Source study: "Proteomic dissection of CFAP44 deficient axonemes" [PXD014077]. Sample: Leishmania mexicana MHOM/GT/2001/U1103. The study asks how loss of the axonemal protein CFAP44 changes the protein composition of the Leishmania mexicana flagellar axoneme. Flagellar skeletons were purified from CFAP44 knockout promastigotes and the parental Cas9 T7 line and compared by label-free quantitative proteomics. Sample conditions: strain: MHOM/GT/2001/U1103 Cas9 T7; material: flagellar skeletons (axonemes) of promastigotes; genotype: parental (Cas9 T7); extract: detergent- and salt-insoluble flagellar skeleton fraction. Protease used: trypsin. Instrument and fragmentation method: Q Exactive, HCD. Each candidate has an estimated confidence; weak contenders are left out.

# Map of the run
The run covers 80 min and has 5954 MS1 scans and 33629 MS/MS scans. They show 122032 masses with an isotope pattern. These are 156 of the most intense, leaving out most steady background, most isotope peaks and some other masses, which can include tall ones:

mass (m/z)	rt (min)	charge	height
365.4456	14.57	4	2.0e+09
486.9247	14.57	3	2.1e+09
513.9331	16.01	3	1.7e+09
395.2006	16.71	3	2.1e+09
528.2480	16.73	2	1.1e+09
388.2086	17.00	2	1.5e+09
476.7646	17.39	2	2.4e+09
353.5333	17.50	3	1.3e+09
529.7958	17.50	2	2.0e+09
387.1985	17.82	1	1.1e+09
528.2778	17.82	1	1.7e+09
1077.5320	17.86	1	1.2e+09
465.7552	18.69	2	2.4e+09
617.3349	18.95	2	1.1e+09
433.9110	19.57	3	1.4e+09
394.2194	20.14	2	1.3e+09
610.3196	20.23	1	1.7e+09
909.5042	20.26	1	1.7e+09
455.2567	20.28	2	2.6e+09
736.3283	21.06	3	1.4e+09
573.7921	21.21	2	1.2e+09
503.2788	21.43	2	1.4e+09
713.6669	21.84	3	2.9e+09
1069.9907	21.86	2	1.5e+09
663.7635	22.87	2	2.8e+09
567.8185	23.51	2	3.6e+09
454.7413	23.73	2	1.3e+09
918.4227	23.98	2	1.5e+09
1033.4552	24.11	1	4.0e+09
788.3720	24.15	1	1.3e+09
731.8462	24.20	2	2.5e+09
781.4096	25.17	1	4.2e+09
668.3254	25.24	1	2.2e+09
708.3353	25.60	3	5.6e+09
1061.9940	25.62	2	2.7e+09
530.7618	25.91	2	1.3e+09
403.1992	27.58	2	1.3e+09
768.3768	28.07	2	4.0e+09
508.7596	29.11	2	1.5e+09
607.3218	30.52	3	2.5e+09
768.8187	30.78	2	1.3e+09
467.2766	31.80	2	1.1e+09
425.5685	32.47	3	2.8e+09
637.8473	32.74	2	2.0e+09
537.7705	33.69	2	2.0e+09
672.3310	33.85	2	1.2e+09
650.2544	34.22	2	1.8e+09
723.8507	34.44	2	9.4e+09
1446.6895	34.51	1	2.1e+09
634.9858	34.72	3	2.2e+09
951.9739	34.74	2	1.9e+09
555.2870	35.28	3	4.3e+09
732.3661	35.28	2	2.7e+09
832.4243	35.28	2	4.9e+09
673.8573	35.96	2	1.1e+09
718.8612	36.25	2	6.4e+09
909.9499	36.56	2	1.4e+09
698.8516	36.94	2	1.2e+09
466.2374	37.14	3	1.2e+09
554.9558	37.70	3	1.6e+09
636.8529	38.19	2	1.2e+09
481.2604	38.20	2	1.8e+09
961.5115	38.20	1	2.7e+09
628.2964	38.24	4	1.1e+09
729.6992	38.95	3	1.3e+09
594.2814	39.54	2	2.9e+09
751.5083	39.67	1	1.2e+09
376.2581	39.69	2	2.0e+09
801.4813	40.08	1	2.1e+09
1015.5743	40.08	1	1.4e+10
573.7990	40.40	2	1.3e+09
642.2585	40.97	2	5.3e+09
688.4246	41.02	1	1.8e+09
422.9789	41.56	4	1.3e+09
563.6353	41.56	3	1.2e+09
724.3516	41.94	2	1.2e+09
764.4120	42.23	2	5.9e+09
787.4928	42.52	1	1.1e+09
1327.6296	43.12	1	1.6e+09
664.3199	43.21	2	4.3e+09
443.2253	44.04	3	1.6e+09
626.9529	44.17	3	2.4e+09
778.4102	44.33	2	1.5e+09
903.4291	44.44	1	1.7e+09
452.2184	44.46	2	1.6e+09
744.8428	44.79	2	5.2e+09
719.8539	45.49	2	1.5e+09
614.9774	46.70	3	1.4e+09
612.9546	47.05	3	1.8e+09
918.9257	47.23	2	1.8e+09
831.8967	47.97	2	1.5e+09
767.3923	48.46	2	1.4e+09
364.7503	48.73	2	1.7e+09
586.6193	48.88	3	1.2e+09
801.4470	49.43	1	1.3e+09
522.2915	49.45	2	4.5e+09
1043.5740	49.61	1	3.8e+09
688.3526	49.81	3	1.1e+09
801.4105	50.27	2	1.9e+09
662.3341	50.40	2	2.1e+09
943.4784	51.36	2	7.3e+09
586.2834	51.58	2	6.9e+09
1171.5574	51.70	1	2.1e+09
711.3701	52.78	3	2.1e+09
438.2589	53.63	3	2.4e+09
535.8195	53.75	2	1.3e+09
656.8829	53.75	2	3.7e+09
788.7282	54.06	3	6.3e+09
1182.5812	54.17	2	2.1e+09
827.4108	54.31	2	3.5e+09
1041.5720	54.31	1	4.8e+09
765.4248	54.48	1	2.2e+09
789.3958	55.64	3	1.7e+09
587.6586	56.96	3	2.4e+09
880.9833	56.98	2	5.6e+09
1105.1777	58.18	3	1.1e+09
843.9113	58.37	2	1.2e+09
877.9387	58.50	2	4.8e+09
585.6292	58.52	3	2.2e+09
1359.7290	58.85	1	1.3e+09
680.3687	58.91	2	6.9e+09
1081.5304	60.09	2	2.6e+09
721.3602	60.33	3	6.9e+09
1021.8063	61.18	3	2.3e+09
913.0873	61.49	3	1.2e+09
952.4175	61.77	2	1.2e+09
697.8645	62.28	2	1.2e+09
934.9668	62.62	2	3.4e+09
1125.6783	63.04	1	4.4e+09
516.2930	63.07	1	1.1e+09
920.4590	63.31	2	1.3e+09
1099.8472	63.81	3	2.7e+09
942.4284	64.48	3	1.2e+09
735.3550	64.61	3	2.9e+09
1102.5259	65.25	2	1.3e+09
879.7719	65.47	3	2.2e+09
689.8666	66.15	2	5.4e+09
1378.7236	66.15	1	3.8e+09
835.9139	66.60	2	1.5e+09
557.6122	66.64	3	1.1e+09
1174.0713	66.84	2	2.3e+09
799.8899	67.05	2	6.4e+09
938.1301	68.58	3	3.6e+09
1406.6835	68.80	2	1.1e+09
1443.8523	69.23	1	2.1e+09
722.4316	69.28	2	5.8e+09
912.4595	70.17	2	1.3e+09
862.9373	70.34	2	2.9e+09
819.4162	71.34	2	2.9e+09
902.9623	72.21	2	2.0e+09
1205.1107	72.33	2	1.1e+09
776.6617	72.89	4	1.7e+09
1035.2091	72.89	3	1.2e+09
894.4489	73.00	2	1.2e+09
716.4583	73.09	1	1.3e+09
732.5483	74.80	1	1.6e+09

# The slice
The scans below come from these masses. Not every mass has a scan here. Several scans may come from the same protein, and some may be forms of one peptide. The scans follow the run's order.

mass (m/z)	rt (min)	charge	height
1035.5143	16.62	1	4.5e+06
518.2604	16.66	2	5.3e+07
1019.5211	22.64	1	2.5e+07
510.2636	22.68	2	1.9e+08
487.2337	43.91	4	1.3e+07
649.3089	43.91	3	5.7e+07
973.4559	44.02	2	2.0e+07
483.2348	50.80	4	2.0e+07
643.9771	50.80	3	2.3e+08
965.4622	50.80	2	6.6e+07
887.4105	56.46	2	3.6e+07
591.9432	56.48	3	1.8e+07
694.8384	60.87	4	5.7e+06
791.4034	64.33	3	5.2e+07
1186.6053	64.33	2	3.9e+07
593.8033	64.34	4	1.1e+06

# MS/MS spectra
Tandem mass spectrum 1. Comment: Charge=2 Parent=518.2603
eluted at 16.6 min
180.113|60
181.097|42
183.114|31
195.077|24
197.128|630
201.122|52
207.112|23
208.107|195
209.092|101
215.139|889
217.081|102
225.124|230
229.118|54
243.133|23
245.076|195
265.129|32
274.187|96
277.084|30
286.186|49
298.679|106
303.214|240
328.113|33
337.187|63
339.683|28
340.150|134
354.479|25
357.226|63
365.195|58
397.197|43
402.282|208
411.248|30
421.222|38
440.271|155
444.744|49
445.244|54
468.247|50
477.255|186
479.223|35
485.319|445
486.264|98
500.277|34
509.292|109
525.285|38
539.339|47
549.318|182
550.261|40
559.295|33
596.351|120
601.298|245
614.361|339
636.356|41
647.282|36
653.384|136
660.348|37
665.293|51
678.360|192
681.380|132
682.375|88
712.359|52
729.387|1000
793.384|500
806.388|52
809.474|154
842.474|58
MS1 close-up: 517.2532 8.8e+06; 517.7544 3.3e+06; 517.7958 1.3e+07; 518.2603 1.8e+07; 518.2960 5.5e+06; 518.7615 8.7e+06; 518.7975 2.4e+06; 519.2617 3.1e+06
Peaks accounted for: a2 = 215.139; b2-H2O = 225.124; b2 = 243.133; y2-NH3 = 286.186; y2 = 303.214; y5++ = 339.683; b3-H2O = 340.150; y6-CH4SO++ = 365.195; y6++ = 397.197; y3 = 402.282; y4-CH4SO = 485.319; precursor-CH4SO++ = 486.264; y4 = 549.318; y5-CH4SO = 614.361; y5-H2O = 660.348; y5 = 678.360; y6-CH4SO = 729.387; y6 = 793.384; y7-CH4SO = 842.474
Possible peptides:
1) ELDEM(ox)VRK - 99%
From: EF-hand domain-containing protein (LMXM_36_3620, E9ATE1)

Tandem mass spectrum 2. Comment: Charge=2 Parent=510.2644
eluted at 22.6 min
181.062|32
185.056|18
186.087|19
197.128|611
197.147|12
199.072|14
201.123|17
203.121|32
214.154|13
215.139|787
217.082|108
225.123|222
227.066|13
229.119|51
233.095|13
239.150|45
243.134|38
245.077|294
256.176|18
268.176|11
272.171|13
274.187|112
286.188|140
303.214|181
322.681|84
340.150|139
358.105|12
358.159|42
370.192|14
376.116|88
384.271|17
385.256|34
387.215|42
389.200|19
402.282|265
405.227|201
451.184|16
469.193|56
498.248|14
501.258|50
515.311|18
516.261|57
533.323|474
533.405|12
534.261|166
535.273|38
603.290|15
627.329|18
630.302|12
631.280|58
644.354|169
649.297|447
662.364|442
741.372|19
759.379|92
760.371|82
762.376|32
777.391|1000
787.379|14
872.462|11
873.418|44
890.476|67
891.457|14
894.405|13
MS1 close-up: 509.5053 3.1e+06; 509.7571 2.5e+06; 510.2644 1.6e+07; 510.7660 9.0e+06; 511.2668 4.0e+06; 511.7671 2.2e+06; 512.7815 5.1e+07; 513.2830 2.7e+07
Against scan 1, the neutral mass is about 15.99 Da lighter. Recurring here: that scan's b2, y2 and y3. Shifted by that mass, divided by the ion's charge: scan 1's y4 to 533.323, y5 to 662.364, y6 to 777.391, y6++ to 389.200.
Peaks accounted for: LD-CO internal = 201.123; a2 = 215.139; DE-CO internal = 217.082; b2-H2O = 225.123; DE-H2O internal = 227.066; LD internal = 229.119; b2 = 243.134; DE internal = 245.077; VR internal = 256.176; y2-NH3 = 286.188; y2 = 303.214; y5-H2O++ = 322.681; b3-H2O = 340.150; DEM-H2O internal = 358.105; b3 = 358.159; DEM internal = 376.116; y3-H2O = 384.271; y3-NH3 = 385.256; MVR internal = 387.215; y6++ = 389.200; y3 = 402.282; b4-H2O = 469.193; precursor-H2O++ = 501.258; y4-H2O = 515.311; EMVR internal = 516.261; y4 = 533.323; y5-H2O = 644.354; y5 = 662.364; y6-H2O = 759.379; y6-NH3 = 760.371; y6 = 777.391; y7-H2O = 872.462; b7 = 873.418; y7 = 890.476
Possible peptides:
1) ELDEMVRK - 99%
From: EF-hand domain-containing protein (LMXM_36_3620, E9ATE1)

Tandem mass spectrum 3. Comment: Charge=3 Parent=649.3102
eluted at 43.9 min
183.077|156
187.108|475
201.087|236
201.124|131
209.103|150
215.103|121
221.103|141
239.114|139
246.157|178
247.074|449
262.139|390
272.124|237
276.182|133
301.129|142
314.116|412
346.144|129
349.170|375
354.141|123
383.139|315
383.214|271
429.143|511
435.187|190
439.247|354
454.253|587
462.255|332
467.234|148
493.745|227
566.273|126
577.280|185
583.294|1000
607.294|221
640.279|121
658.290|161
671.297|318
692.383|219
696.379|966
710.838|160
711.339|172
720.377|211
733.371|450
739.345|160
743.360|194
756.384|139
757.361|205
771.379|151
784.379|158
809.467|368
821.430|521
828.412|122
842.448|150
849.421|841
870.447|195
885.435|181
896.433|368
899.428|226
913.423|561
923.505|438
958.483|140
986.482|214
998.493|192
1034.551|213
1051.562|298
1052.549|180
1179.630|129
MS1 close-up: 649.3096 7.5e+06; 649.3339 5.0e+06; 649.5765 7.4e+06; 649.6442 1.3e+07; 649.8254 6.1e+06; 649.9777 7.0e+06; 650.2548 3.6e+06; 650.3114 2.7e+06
Peaks accounted for: y2 = 262.139; GVD internal = 272.124; a2 = 276.182; y3 = 349.170; YGVD internal = 435.187; a3 = 439.247; y4 = 462.255; b3 = 467.234; y5 = 577.280; b5-CH4SO = 607.294; b5 = 671.297; b6-CH4SO = 720.377; y7 = 733.371; a6 = 756.384; b6 = 784.379; b7-CH4SO = 849.421; y8 = 896.433; b7 = 913.423; b8-CH4SO = 986.482
Possible peptides:
1) RFYM(ox)GLEHYGVDLSDK - 99%
From: EF-hand domain-containing protein (LMXM_36_3620, E9ATE1)
Looks chimeric with: EAMDVVADRNNSLQQNLIEAHAR (4+, m/z 649.33): b2 = 201.087; y2 = 246.157; y3 = 383.214; y4 = 454.253; y5 = 583.294; y6 = 696.379; y8 = 923.505; y9 = 1051.562

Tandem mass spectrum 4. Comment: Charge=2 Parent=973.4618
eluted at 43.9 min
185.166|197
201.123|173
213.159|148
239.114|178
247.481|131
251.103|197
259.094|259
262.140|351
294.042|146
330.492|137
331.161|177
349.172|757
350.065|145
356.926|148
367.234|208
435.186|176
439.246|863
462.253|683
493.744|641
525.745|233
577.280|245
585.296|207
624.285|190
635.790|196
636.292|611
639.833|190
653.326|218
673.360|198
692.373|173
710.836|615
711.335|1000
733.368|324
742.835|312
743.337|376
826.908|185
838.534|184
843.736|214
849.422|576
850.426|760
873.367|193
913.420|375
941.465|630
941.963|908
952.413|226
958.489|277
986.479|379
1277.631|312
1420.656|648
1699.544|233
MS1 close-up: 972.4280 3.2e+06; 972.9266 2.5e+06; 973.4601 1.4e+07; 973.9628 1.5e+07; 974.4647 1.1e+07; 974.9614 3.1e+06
Same neutral mass as scan 3, in a different charge state and at about the same time. The peaks in common include that scan's b7, y2, y3, y4, y5 and y7.
Peaks accounted for: y2 = 262.140; y3-H2O = 331.161; y3 = 349.172; YGVD internal = 435.186; a3 = 439.246; y4 = 462.253; b8++ = 525.745; y5 = 577.280; b10++ = 635.790; y7 = 733.368; b12++ = 742.835; b12++ M+1 = 743.337; b7-CH4SO = 849.422; b7 = 913.420; precursor-CH4SO++ = 941.465; precursor-CH4SO++ M+1 = 941.963; b8-CH4SO = 986.479; b12-CH4SO = 1420.656
Possible peptides:
1) RFYM(ox)GLEHYGVDLSDK - 99%
From: EF-hand domain-containing protein (LMXM_36_3620, E9ATE1)

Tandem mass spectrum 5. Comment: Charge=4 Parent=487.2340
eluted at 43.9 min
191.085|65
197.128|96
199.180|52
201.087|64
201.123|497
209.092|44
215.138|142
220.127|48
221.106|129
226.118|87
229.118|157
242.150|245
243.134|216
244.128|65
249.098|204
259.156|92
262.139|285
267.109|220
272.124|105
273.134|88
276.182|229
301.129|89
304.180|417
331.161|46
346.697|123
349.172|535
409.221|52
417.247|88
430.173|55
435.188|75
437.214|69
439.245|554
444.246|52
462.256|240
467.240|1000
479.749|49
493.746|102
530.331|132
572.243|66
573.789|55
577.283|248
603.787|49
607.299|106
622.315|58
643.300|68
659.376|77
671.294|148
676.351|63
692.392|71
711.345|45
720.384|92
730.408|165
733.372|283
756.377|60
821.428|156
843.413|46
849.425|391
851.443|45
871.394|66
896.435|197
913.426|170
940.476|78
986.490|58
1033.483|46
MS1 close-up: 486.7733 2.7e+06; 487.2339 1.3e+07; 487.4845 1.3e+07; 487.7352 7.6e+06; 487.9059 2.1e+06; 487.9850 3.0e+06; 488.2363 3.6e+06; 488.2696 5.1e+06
Same neutral mass as scan 3, at another charge and at about the same time. Recurring here: scan 3's b5, b7, y2, y3, y4, y5, y7 and y8.
Peaks accounted for: LS internal = 201.123; LE-CO internal = 215.138; DL internal = 229.118; LE internal = 243.134; y2-H2O = 244.128; EH-H2O internal = 249.098; y2 = 262.139; EH internal = 267.109; GVD internal = 272.124; HY-CO internal = 273.134; a2 = 276.182; HY internal = 301.129; b2 = 304.180; y3-H2O = 331.161; y3 = 349.172; EHY internal = 430.173; YGVD internal = 435.188; GLEH internal = 437.214; a3 = 439.245; y4-H2O = 444.246; y4 = 462.256; b3 = 467.240; y5 = 577.283; b5-CH4SO = 607.299; a5 = 643.300; b5 = 671.294; y6 = 676.351; b6-CH4SO = 720.384; y7 = 733.372; b7-CH4SO = 849.425; y8 = 896.435; b7 = 913.426; b8-CH4SO = 986.490
Possible peptides:
1) RFYM(ox)GLEHYGVDLSDK - 99%
From: EF-hand domain-containing protein (LMXM_36_3620, E9ATE1)

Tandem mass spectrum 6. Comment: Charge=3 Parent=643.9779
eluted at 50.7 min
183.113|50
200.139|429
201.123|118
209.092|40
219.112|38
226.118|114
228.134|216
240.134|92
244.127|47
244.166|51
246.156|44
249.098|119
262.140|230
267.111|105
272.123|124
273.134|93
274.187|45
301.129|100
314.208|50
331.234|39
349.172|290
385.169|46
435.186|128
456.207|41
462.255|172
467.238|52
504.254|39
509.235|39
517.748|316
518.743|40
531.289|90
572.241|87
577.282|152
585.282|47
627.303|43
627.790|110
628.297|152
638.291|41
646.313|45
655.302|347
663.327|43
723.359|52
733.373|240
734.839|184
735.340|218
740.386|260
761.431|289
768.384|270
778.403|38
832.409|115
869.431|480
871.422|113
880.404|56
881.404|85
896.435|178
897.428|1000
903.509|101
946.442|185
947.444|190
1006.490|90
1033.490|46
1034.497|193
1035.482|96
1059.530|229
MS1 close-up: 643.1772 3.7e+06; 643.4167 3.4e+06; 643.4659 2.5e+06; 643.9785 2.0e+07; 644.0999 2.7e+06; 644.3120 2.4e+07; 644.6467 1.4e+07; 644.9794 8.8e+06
Against scan 5, this peptide measures about 16.00 Da lighter. Recurring here: that scan's b3, y2, y3, y4, y5, y7 and y8. Moved by the same mass: that scan's b5 to 655.302, b7 to 897.428.
Peaks accounted for: LS-H2O internal = 183.113; LS internal = 201.123; y2-H2O = 244.127; y2 = 262.140; GVD internal = 272.123; HY-CO internal = 273.134; HY internal = 301.129; y3 = 349.172; YGVD internal = 435.186; y4 = 462.255; b3 = 467.238; b8-NH3++ = 509.235; b8++ = 517.748; y5 = 577.282; a5 = 627.303; b10++ = 627.790; b10++ M+1 = 628.297; b5 = 655.302; y7 = 733.373; b12++ = 734.839; b12++ M+1 = 735.340; a6 = 740.386; b6 = 768.384; a7 = 869.431; b7-NH3 = 880.404; y8 = 896.435; b7 = 897.428; y9 = 1033.490
Possible peptides:
1) RFYMGLEHYGVDLSDK - 99%
From: EF-hand domain-containing protein (LMXM_36_3620, E9ATE1)

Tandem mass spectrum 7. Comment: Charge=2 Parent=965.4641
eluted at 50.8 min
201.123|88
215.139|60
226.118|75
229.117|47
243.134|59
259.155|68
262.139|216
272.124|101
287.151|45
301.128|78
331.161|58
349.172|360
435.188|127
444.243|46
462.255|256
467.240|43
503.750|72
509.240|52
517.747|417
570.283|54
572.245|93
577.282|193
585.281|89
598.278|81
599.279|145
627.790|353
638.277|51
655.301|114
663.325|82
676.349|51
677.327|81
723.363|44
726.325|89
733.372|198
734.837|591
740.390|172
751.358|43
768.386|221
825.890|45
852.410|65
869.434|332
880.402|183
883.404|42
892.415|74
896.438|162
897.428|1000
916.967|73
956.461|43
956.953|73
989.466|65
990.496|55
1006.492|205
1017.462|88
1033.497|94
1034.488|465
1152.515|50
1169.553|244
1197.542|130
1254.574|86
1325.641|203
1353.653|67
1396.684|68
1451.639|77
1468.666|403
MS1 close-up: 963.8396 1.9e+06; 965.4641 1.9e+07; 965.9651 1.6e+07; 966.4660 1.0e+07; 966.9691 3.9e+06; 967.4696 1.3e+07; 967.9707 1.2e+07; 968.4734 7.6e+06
Same neutral mass as scan 6, at another charge and at about the same time. The peaks in common include scan 6's b12++, y2, y3, y4, y5, y7, y8 and y9.
Peaks accounted for: LS internal = 201.123; LE-CO internal = 215.139; DL internal = 229.117; LE internal = 243.134; y2 = 262.139; GVD internal = 272.124; b2-NH3 = 287.151; HY internal = 301.128; y3-H2O = 331.161; y3 = 349.172; YGVD internal = 435.188; y4-H2O = 444.243; y4 = 462.255; b3 = 467.240; b8++ = 517.747; a4 = 570.283; y5 = 577.282; b4 = 598.278; b9++ = 599.279; b10++ = 627.790; b5-NH3 = 638.277; b5 = 655.301; y6 = 676.349; b11++ = 677.327; b12-NH3++ = 726.325; y7 = 733.372; b12++ = 734.837; a6 = 740.390; b6-NH3 = 751.358; b6 = 768.386; b14-H2O++ = 825.890; a7 = 869.434; b7-NH3 = 880.402; b15-H2O++ = 883.404; b15++ = 892.415; y8 = 896.438; b7 = 897.428; precursor-H2O++ = 956.461; precursor-NH3++ = 956.953; a8 = 1006.492; b8-NH3 = 1017.462; y9 = 1033.497; b8 = 1034.488; a9 = 1169.553; b9 = 1197.542; b10 = 1254.574; b12-NH3 = 1451.639; b12 = 1468.666
Possible peptides:
1) RFYMGLEHYGVDLSDK - 99%
From: EF-hand domain-containing protein (LMXM_36_3620, E9ATE1)

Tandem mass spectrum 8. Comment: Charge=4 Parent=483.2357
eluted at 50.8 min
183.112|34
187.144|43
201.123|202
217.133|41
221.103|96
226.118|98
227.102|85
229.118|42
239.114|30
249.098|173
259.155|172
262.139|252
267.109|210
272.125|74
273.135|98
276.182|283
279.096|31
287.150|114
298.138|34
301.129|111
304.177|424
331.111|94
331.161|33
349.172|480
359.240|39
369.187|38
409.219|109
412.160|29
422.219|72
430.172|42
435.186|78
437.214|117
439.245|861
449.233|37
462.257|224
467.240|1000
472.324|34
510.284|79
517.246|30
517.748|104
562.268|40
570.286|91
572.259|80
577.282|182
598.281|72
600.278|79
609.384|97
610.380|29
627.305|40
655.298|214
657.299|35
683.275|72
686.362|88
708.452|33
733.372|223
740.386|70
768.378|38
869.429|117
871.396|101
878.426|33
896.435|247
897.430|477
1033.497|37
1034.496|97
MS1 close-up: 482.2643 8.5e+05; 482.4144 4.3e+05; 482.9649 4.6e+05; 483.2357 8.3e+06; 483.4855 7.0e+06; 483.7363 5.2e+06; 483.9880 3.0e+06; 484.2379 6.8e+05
The same neutral mass as scan 7, in a different charge state and at about the same time. The peaks in common include that scan's b8++, y2, y3, y4, y5, y7, y8 and y9.
Peaks accounted for: LS-H2O internal = 183.112; LS internal = 201.123; DL internal = 229.118; EH-CO internal = 239.114; EH-H2O internal = 249.098; y2 = 262.139; EH internal = 267.109; GVD internal = 272.125; HY-CO internal = 273.135; a2 = 276.182; b2-NH3 = 287.150; HY internal = 301.129; b2 = 304.177; y3-H2O = 331.161; y3 = 349.172; EHY-H2O internal = 412.160; EHY internal = 430.172; YGVD internal = 435.186; GLEH internal = 437.214; a3 = 439.245; b3-H2O = 449.233; y4 = 462.257; b3 = 467.240; y9++ = 517.246; b8++ = 517.748; a4 = 570.286; y5 = 577.282; b4 = 598.281; a5 = 627.305; b5 = 655.298; y7 = 733.372; a6 = 740.386; b6 = 768.378; a7 = 869.429; y8-H2O = 878.426; y8 = 896.435; b7 = 897.430; y9 = 1033.497; b8 = 1034.496
Possible peptides:
1) RFYMGLEHYGVDLSDK - 99%
From: EF-hand domain-containing protein (LMXM_36_3620, E9ATE1)

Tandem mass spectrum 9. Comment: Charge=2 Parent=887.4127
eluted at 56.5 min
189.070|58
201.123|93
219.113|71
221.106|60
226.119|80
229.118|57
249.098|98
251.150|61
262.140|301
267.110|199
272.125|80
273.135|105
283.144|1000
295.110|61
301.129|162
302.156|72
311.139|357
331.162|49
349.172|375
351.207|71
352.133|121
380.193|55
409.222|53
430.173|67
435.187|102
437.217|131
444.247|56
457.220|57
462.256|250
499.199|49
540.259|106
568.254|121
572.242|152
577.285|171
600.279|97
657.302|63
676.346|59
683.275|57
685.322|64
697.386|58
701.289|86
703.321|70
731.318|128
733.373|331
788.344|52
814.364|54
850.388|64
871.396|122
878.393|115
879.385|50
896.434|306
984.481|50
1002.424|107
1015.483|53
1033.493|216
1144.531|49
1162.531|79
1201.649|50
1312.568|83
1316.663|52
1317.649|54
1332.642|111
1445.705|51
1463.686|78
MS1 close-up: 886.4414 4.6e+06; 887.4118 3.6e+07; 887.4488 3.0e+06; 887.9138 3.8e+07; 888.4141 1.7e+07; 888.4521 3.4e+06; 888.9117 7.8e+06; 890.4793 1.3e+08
Compared with scan 6, this peptide measures about 156.10 Da lighter. Shared peaks include that scan's y2, y3, y4, y5, y7, y8 and y9. Shifted by that mass: scan 6's b3 to 311.139 (b2 here), b5 to 499.199 (b4 here).
Peaks accounted for: MG internal = 189.070; LS internal = 201.123; DL internal = 229.118; EH-H2O internal = 249.098; y2 = 262.140; EH internal = 267.110; GVD internal = 272.125; HY-CO internal = 273.135; a2 = 283.144; YM internal = 295.110; HY internal = 301.129; MGL internal = 302.156; b2 = 311.139; y3-H2O = 331.162; y3 = 349.172; YMG internal = 352.133; LEH internal = 380.193; EHY internal = 430.173; YGVD internal = 435.187; GLEH internal = 437.217; y4-H2O = 444.247; HYGV internal = 457.220; y4 = 462.256; b4 = 499.199; y5 = 577.285; y6 = 676.346; y7 = 733.373; b14++ = 814.364; a7 = 850.388; b7 = 878.393; y8 = 896.434; y9-H2O = 1015.483; y9 = 1033.493; y10-H2O = 1144.531; y10 = 1162.531; b11 = 1312.568; y12 = 1332.642; y13 = 1463.686
Possible peptides:
1) FYMGLEHYGVDLSDK - 99%
From: EF-hand domain-containing protein (LMXM_36_3620, E9ATE1)

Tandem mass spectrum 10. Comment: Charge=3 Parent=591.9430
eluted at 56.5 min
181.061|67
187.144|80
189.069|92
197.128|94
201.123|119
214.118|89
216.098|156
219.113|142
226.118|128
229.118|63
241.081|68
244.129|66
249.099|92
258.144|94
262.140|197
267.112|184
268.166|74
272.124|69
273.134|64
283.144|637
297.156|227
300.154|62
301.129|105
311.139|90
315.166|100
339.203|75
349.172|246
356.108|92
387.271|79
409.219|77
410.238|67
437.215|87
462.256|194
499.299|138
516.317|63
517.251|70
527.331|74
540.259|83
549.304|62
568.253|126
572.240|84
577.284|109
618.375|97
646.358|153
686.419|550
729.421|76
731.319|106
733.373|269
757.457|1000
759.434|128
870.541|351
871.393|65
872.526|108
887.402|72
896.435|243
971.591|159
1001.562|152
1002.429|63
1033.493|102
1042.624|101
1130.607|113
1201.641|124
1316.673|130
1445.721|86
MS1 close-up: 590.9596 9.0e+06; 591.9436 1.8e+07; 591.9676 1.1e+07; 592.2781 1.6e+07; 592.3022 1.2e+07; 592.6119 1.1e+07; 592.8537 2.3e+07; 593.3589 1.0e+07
Same neutral mass as scan 9, at another charge and at about the same time. The peaks in common include that scan's b2, y2, y3, y4, y5, y7, y8 and y9.
Peaks accounted for: y2-H2O = 244.129; y2 = 262.140; GVD internal = 272.124; a2 = 283.144; GLE internal = 300.154; b2 = 311.139; y3 = 349.172; GLEH internal = 437.215; y4 = 462.256; y9++ = 517.251; y5 = 577.284; y7 = 733.373; y8 = 896.435; y9 = 1033.493
Possible peptides:
1) FYMGLEHYGVDLSDK - 99%
From: EF-hand domain-containing protein (LMXM_36_3620, E9ATE1)

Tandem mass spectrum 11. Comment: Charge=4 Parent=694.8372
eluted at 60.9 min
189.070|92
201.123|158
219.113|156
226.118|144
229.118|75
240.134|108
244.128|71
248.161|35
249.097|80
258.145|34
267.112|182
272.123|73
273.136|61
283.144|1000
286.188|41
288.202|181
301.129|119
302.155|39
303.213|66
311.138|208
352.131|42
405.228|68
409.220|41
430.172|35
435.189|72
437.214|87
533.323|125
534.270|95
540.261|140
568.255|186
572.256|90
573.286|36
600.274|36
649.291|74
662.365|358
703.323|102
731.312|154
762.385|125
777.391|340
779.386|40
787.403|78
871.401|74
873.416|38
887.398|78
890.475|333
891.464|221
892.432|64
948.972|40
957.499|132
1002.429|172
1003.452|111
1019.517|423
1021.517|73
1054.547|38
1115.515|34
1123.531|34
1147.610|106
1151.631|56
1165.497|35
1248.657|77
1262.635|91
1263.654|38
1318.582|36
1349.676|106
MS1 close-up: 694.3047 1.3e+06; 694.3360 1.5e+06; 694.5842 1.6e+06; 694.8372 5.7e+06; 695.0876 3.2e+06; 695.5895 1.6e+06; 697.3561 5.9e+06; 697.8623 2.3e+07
Peaks accounted for: MG internal = 189.070; LS internal = 201.123; DL internal = 229.118; KE-H2O internal = 240.134; DK internal = 244.128; KE internal = 258.145; GVD internal = 272.123; HY-CO internal = 273.136; a2 = 283.144; y2-NH3 = 286.188; HY internal = 301.129; MGL internal = 302.155; y2 = 303.213; b2 = 311.138; YMG internal = 352.131; EHY internal = 430.172; YGVD internal = 435.189; GLEH internal = 437.214; y4 = 533.323; y5 = 662.365; y6 = 777.391; y7 = 890.475; y16++ = 948.972; y8 = 1019.517; y9 = 1147.610; y10 = 1262.635; y11 = 1349.676
Possible peptides:
1) FYMGLEHYGVDLSDKELDEMVRK at M+2 - 99%
From: EF-hand domain-containing protein (LMXM_36_3620, E9ATE1)

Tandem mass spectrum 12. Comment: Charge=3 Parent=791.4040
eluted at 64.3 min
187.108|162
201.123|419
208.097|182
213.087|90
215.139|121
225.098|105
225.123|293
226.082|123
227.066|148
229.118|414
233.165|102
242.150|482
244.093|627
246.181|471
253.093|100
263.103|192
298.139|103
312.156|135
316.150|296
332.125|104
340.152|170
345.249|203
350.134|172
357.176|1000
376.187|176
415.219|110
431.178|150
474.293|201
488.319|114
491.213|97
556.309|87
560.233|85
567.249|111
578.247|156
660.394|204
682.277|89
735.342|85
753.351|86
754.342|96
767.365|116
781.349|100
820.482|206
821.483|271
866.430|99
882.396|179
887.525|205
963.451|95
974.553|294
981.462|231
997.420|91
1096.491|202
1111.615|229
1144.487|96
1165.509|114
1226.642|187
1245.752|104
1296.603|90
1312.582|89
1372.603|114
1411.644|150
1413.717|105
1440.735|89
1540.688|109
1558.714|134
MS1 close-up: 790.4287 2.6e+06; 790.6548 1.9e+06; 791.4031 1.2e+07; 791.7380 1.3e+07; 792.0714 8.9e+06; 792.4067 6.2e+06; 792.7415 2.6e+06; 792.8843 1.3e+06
Peaks accounted for: b2-NH3 = 225.123; b2 = 242.150; y2 = 246.181; DSL-H2O internal = 298.139; DSL internal = 316.150; FDS-H2O internal = 332.125; b3-NH3 = 340.152; y3 = 345.249; FDS internal = 350.134; b3 = 357.176; DLF internal = 376.187; SLDV internal = 415.219; DSLD internal = 431.178; y4 = 474.293; DLFD internal = 491.213; y11++ = 556.309; y6 = 660.394; y9 = 887.525; y10 = 974.553; y11 = 1111.615; y12 = 1226.642; y14 = 1440.735
Possible peptides:
1) IQDLFDSLDVDHSGAVSVEVVK - 99%
From: EF-hand domain-containing protein (LMXM_36_3620, E9ATE1)

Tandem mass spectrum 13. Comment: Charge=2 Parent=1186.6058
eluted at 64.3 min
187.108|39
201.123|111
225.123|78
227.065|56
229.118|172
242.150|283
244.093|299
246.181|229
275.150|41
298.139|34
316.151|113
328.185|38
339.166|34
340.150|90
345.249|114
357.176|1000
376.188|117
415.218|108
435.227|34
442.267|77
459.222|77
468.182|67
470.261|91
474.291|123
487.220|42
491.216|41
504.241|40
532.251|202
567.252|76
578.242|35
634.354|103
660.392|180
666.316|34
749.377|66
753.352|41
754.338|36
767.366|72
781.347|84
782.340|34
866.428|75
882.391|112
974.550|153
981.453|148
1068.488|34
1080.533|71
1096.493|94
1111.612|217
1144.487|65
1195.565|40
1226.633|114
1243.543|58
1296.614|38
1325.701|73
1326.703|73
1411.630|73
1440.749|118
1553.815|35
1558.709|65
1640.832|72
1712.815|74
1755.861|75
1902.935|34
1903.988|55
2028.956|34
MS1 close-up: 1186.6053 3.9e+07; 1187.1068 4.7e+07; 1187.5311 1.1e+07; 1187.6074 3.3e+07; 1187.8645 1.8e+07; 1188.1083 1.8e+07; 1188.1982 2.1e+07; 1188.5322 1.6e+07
The same neutral mass as scan 12, in a different charge state and at about the same time. The peaks in common include scan 12's y2, y3, y4, y6, y10, y11, y12 and y14.
Peaks accounted for: VS internal = 187.108; SL internal = 201.123; b2-NH3 = 225.123; DL internal = 229.118; b2 = 242.150; QD internal = 244.093; y2 = 246.181; DSL-H2O internal = 298.139; DSL internal = 316.151; LDV internal = 328.185; b3-H2O = 339.166; b3-NH3 = 340.150; y3 = 345.249; b3 = 357.176; DLF internal = 376.188; SLDV internal = 415.218; a4 = 442.267; b4 = 470.261; y4 = 474.291; DLFD internal = 491.216; QDLF internal = 504.241; y6 = 660.392; y10 = 974.550; y11 = 1111.612; y12 = 1226.633; y13 = 1325.701; y13 M+1 = 1326.703; y14 = 1440.749; y15 = 1553.815; y16 = 1640.832; b16 = 1712.815; y17 = 1755.861; y18 = 1902.935
Possible peptides:
1) IQDLFDSLDVDHSGAVSVEVVK - 99%
From: EF-hand domain-containing protein (LMXM_36_3620, E9ATE1)

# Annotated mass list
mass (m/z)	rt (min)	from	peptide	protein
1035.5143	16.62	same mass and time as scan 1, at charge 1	ELDEM(ox)VRK	EF-hand domain-containing protein (E9ATE1)
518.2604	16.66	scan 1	ELDEM(ox)VRK	EF-hand domain-containing protein (E9ATE1)
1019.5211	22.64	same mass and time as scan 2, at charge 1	ELDEMVRK	EF-hand domain-containing protein (E9ATE1)
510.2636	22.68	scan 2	ELDEMVRK	EF-hand domain-containing protein (E9ATE1)
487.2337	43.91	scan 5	RFYM(ox)GLEHYGVDLSDK	EF-hand domain-containing protein (E9ATE1)
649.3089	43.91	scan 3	RFYM(ox)GLEHYGVDLSDK	EF-hand domain-containing protein (E9ATE1)
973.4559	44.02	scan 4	RFYM(ox)GLEHYGVDLSDK	EF-hand domain-containing protein (E9ATE1)
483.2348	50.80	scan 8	RFYMGLEHYGVDLSDK	EF-hand domain-containing protein (E9ATE1)
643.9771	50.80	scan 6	RFYMGLEHYGVDLSDK	EF-hand domain-containing protein (E9ATE1)
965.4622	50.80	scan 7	RFYMGLEHYGVDLSDK	EF-hand domain-containing protein (E9ATE1)
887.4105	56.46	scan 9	FYMGLEHYGVDLSDK	EF-hand domain-containing protein (E9ATE1)
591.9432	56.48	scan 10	FYMGLEHYGVDLSDK	EF-hand domain-containing protein (E9ATE1)
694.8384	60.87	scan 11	FYMGLEHYGVDLSDKELDEMVRK at M+2	EF-hand domain-containing protein (E9ATE1)
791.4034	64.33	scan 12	IQDLFDSLDVDHSGAVSVEVVK	EF-hand domain-containing protein (E9ATE1)
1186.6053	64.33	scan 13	IQDLFDSLDVDHSGAVSVEVVK	EF-hand domain-containing protein (E9ATE1)
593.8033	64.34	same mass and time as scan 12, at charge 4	IQDLFDSLDVDHSGAVSVEVVK	EF-hand domain-containing protein (E9ATE1)

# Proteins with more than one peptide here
- Scans 1, 2, 3, 4, 5, 6, 7, 8, 9, 10, 11, 12 and 13: 5 peptides of EF-hand domain-containing protein (LMXM_36_3620, E9ATE1). These scans cover residues 34-79 of its 103 residues.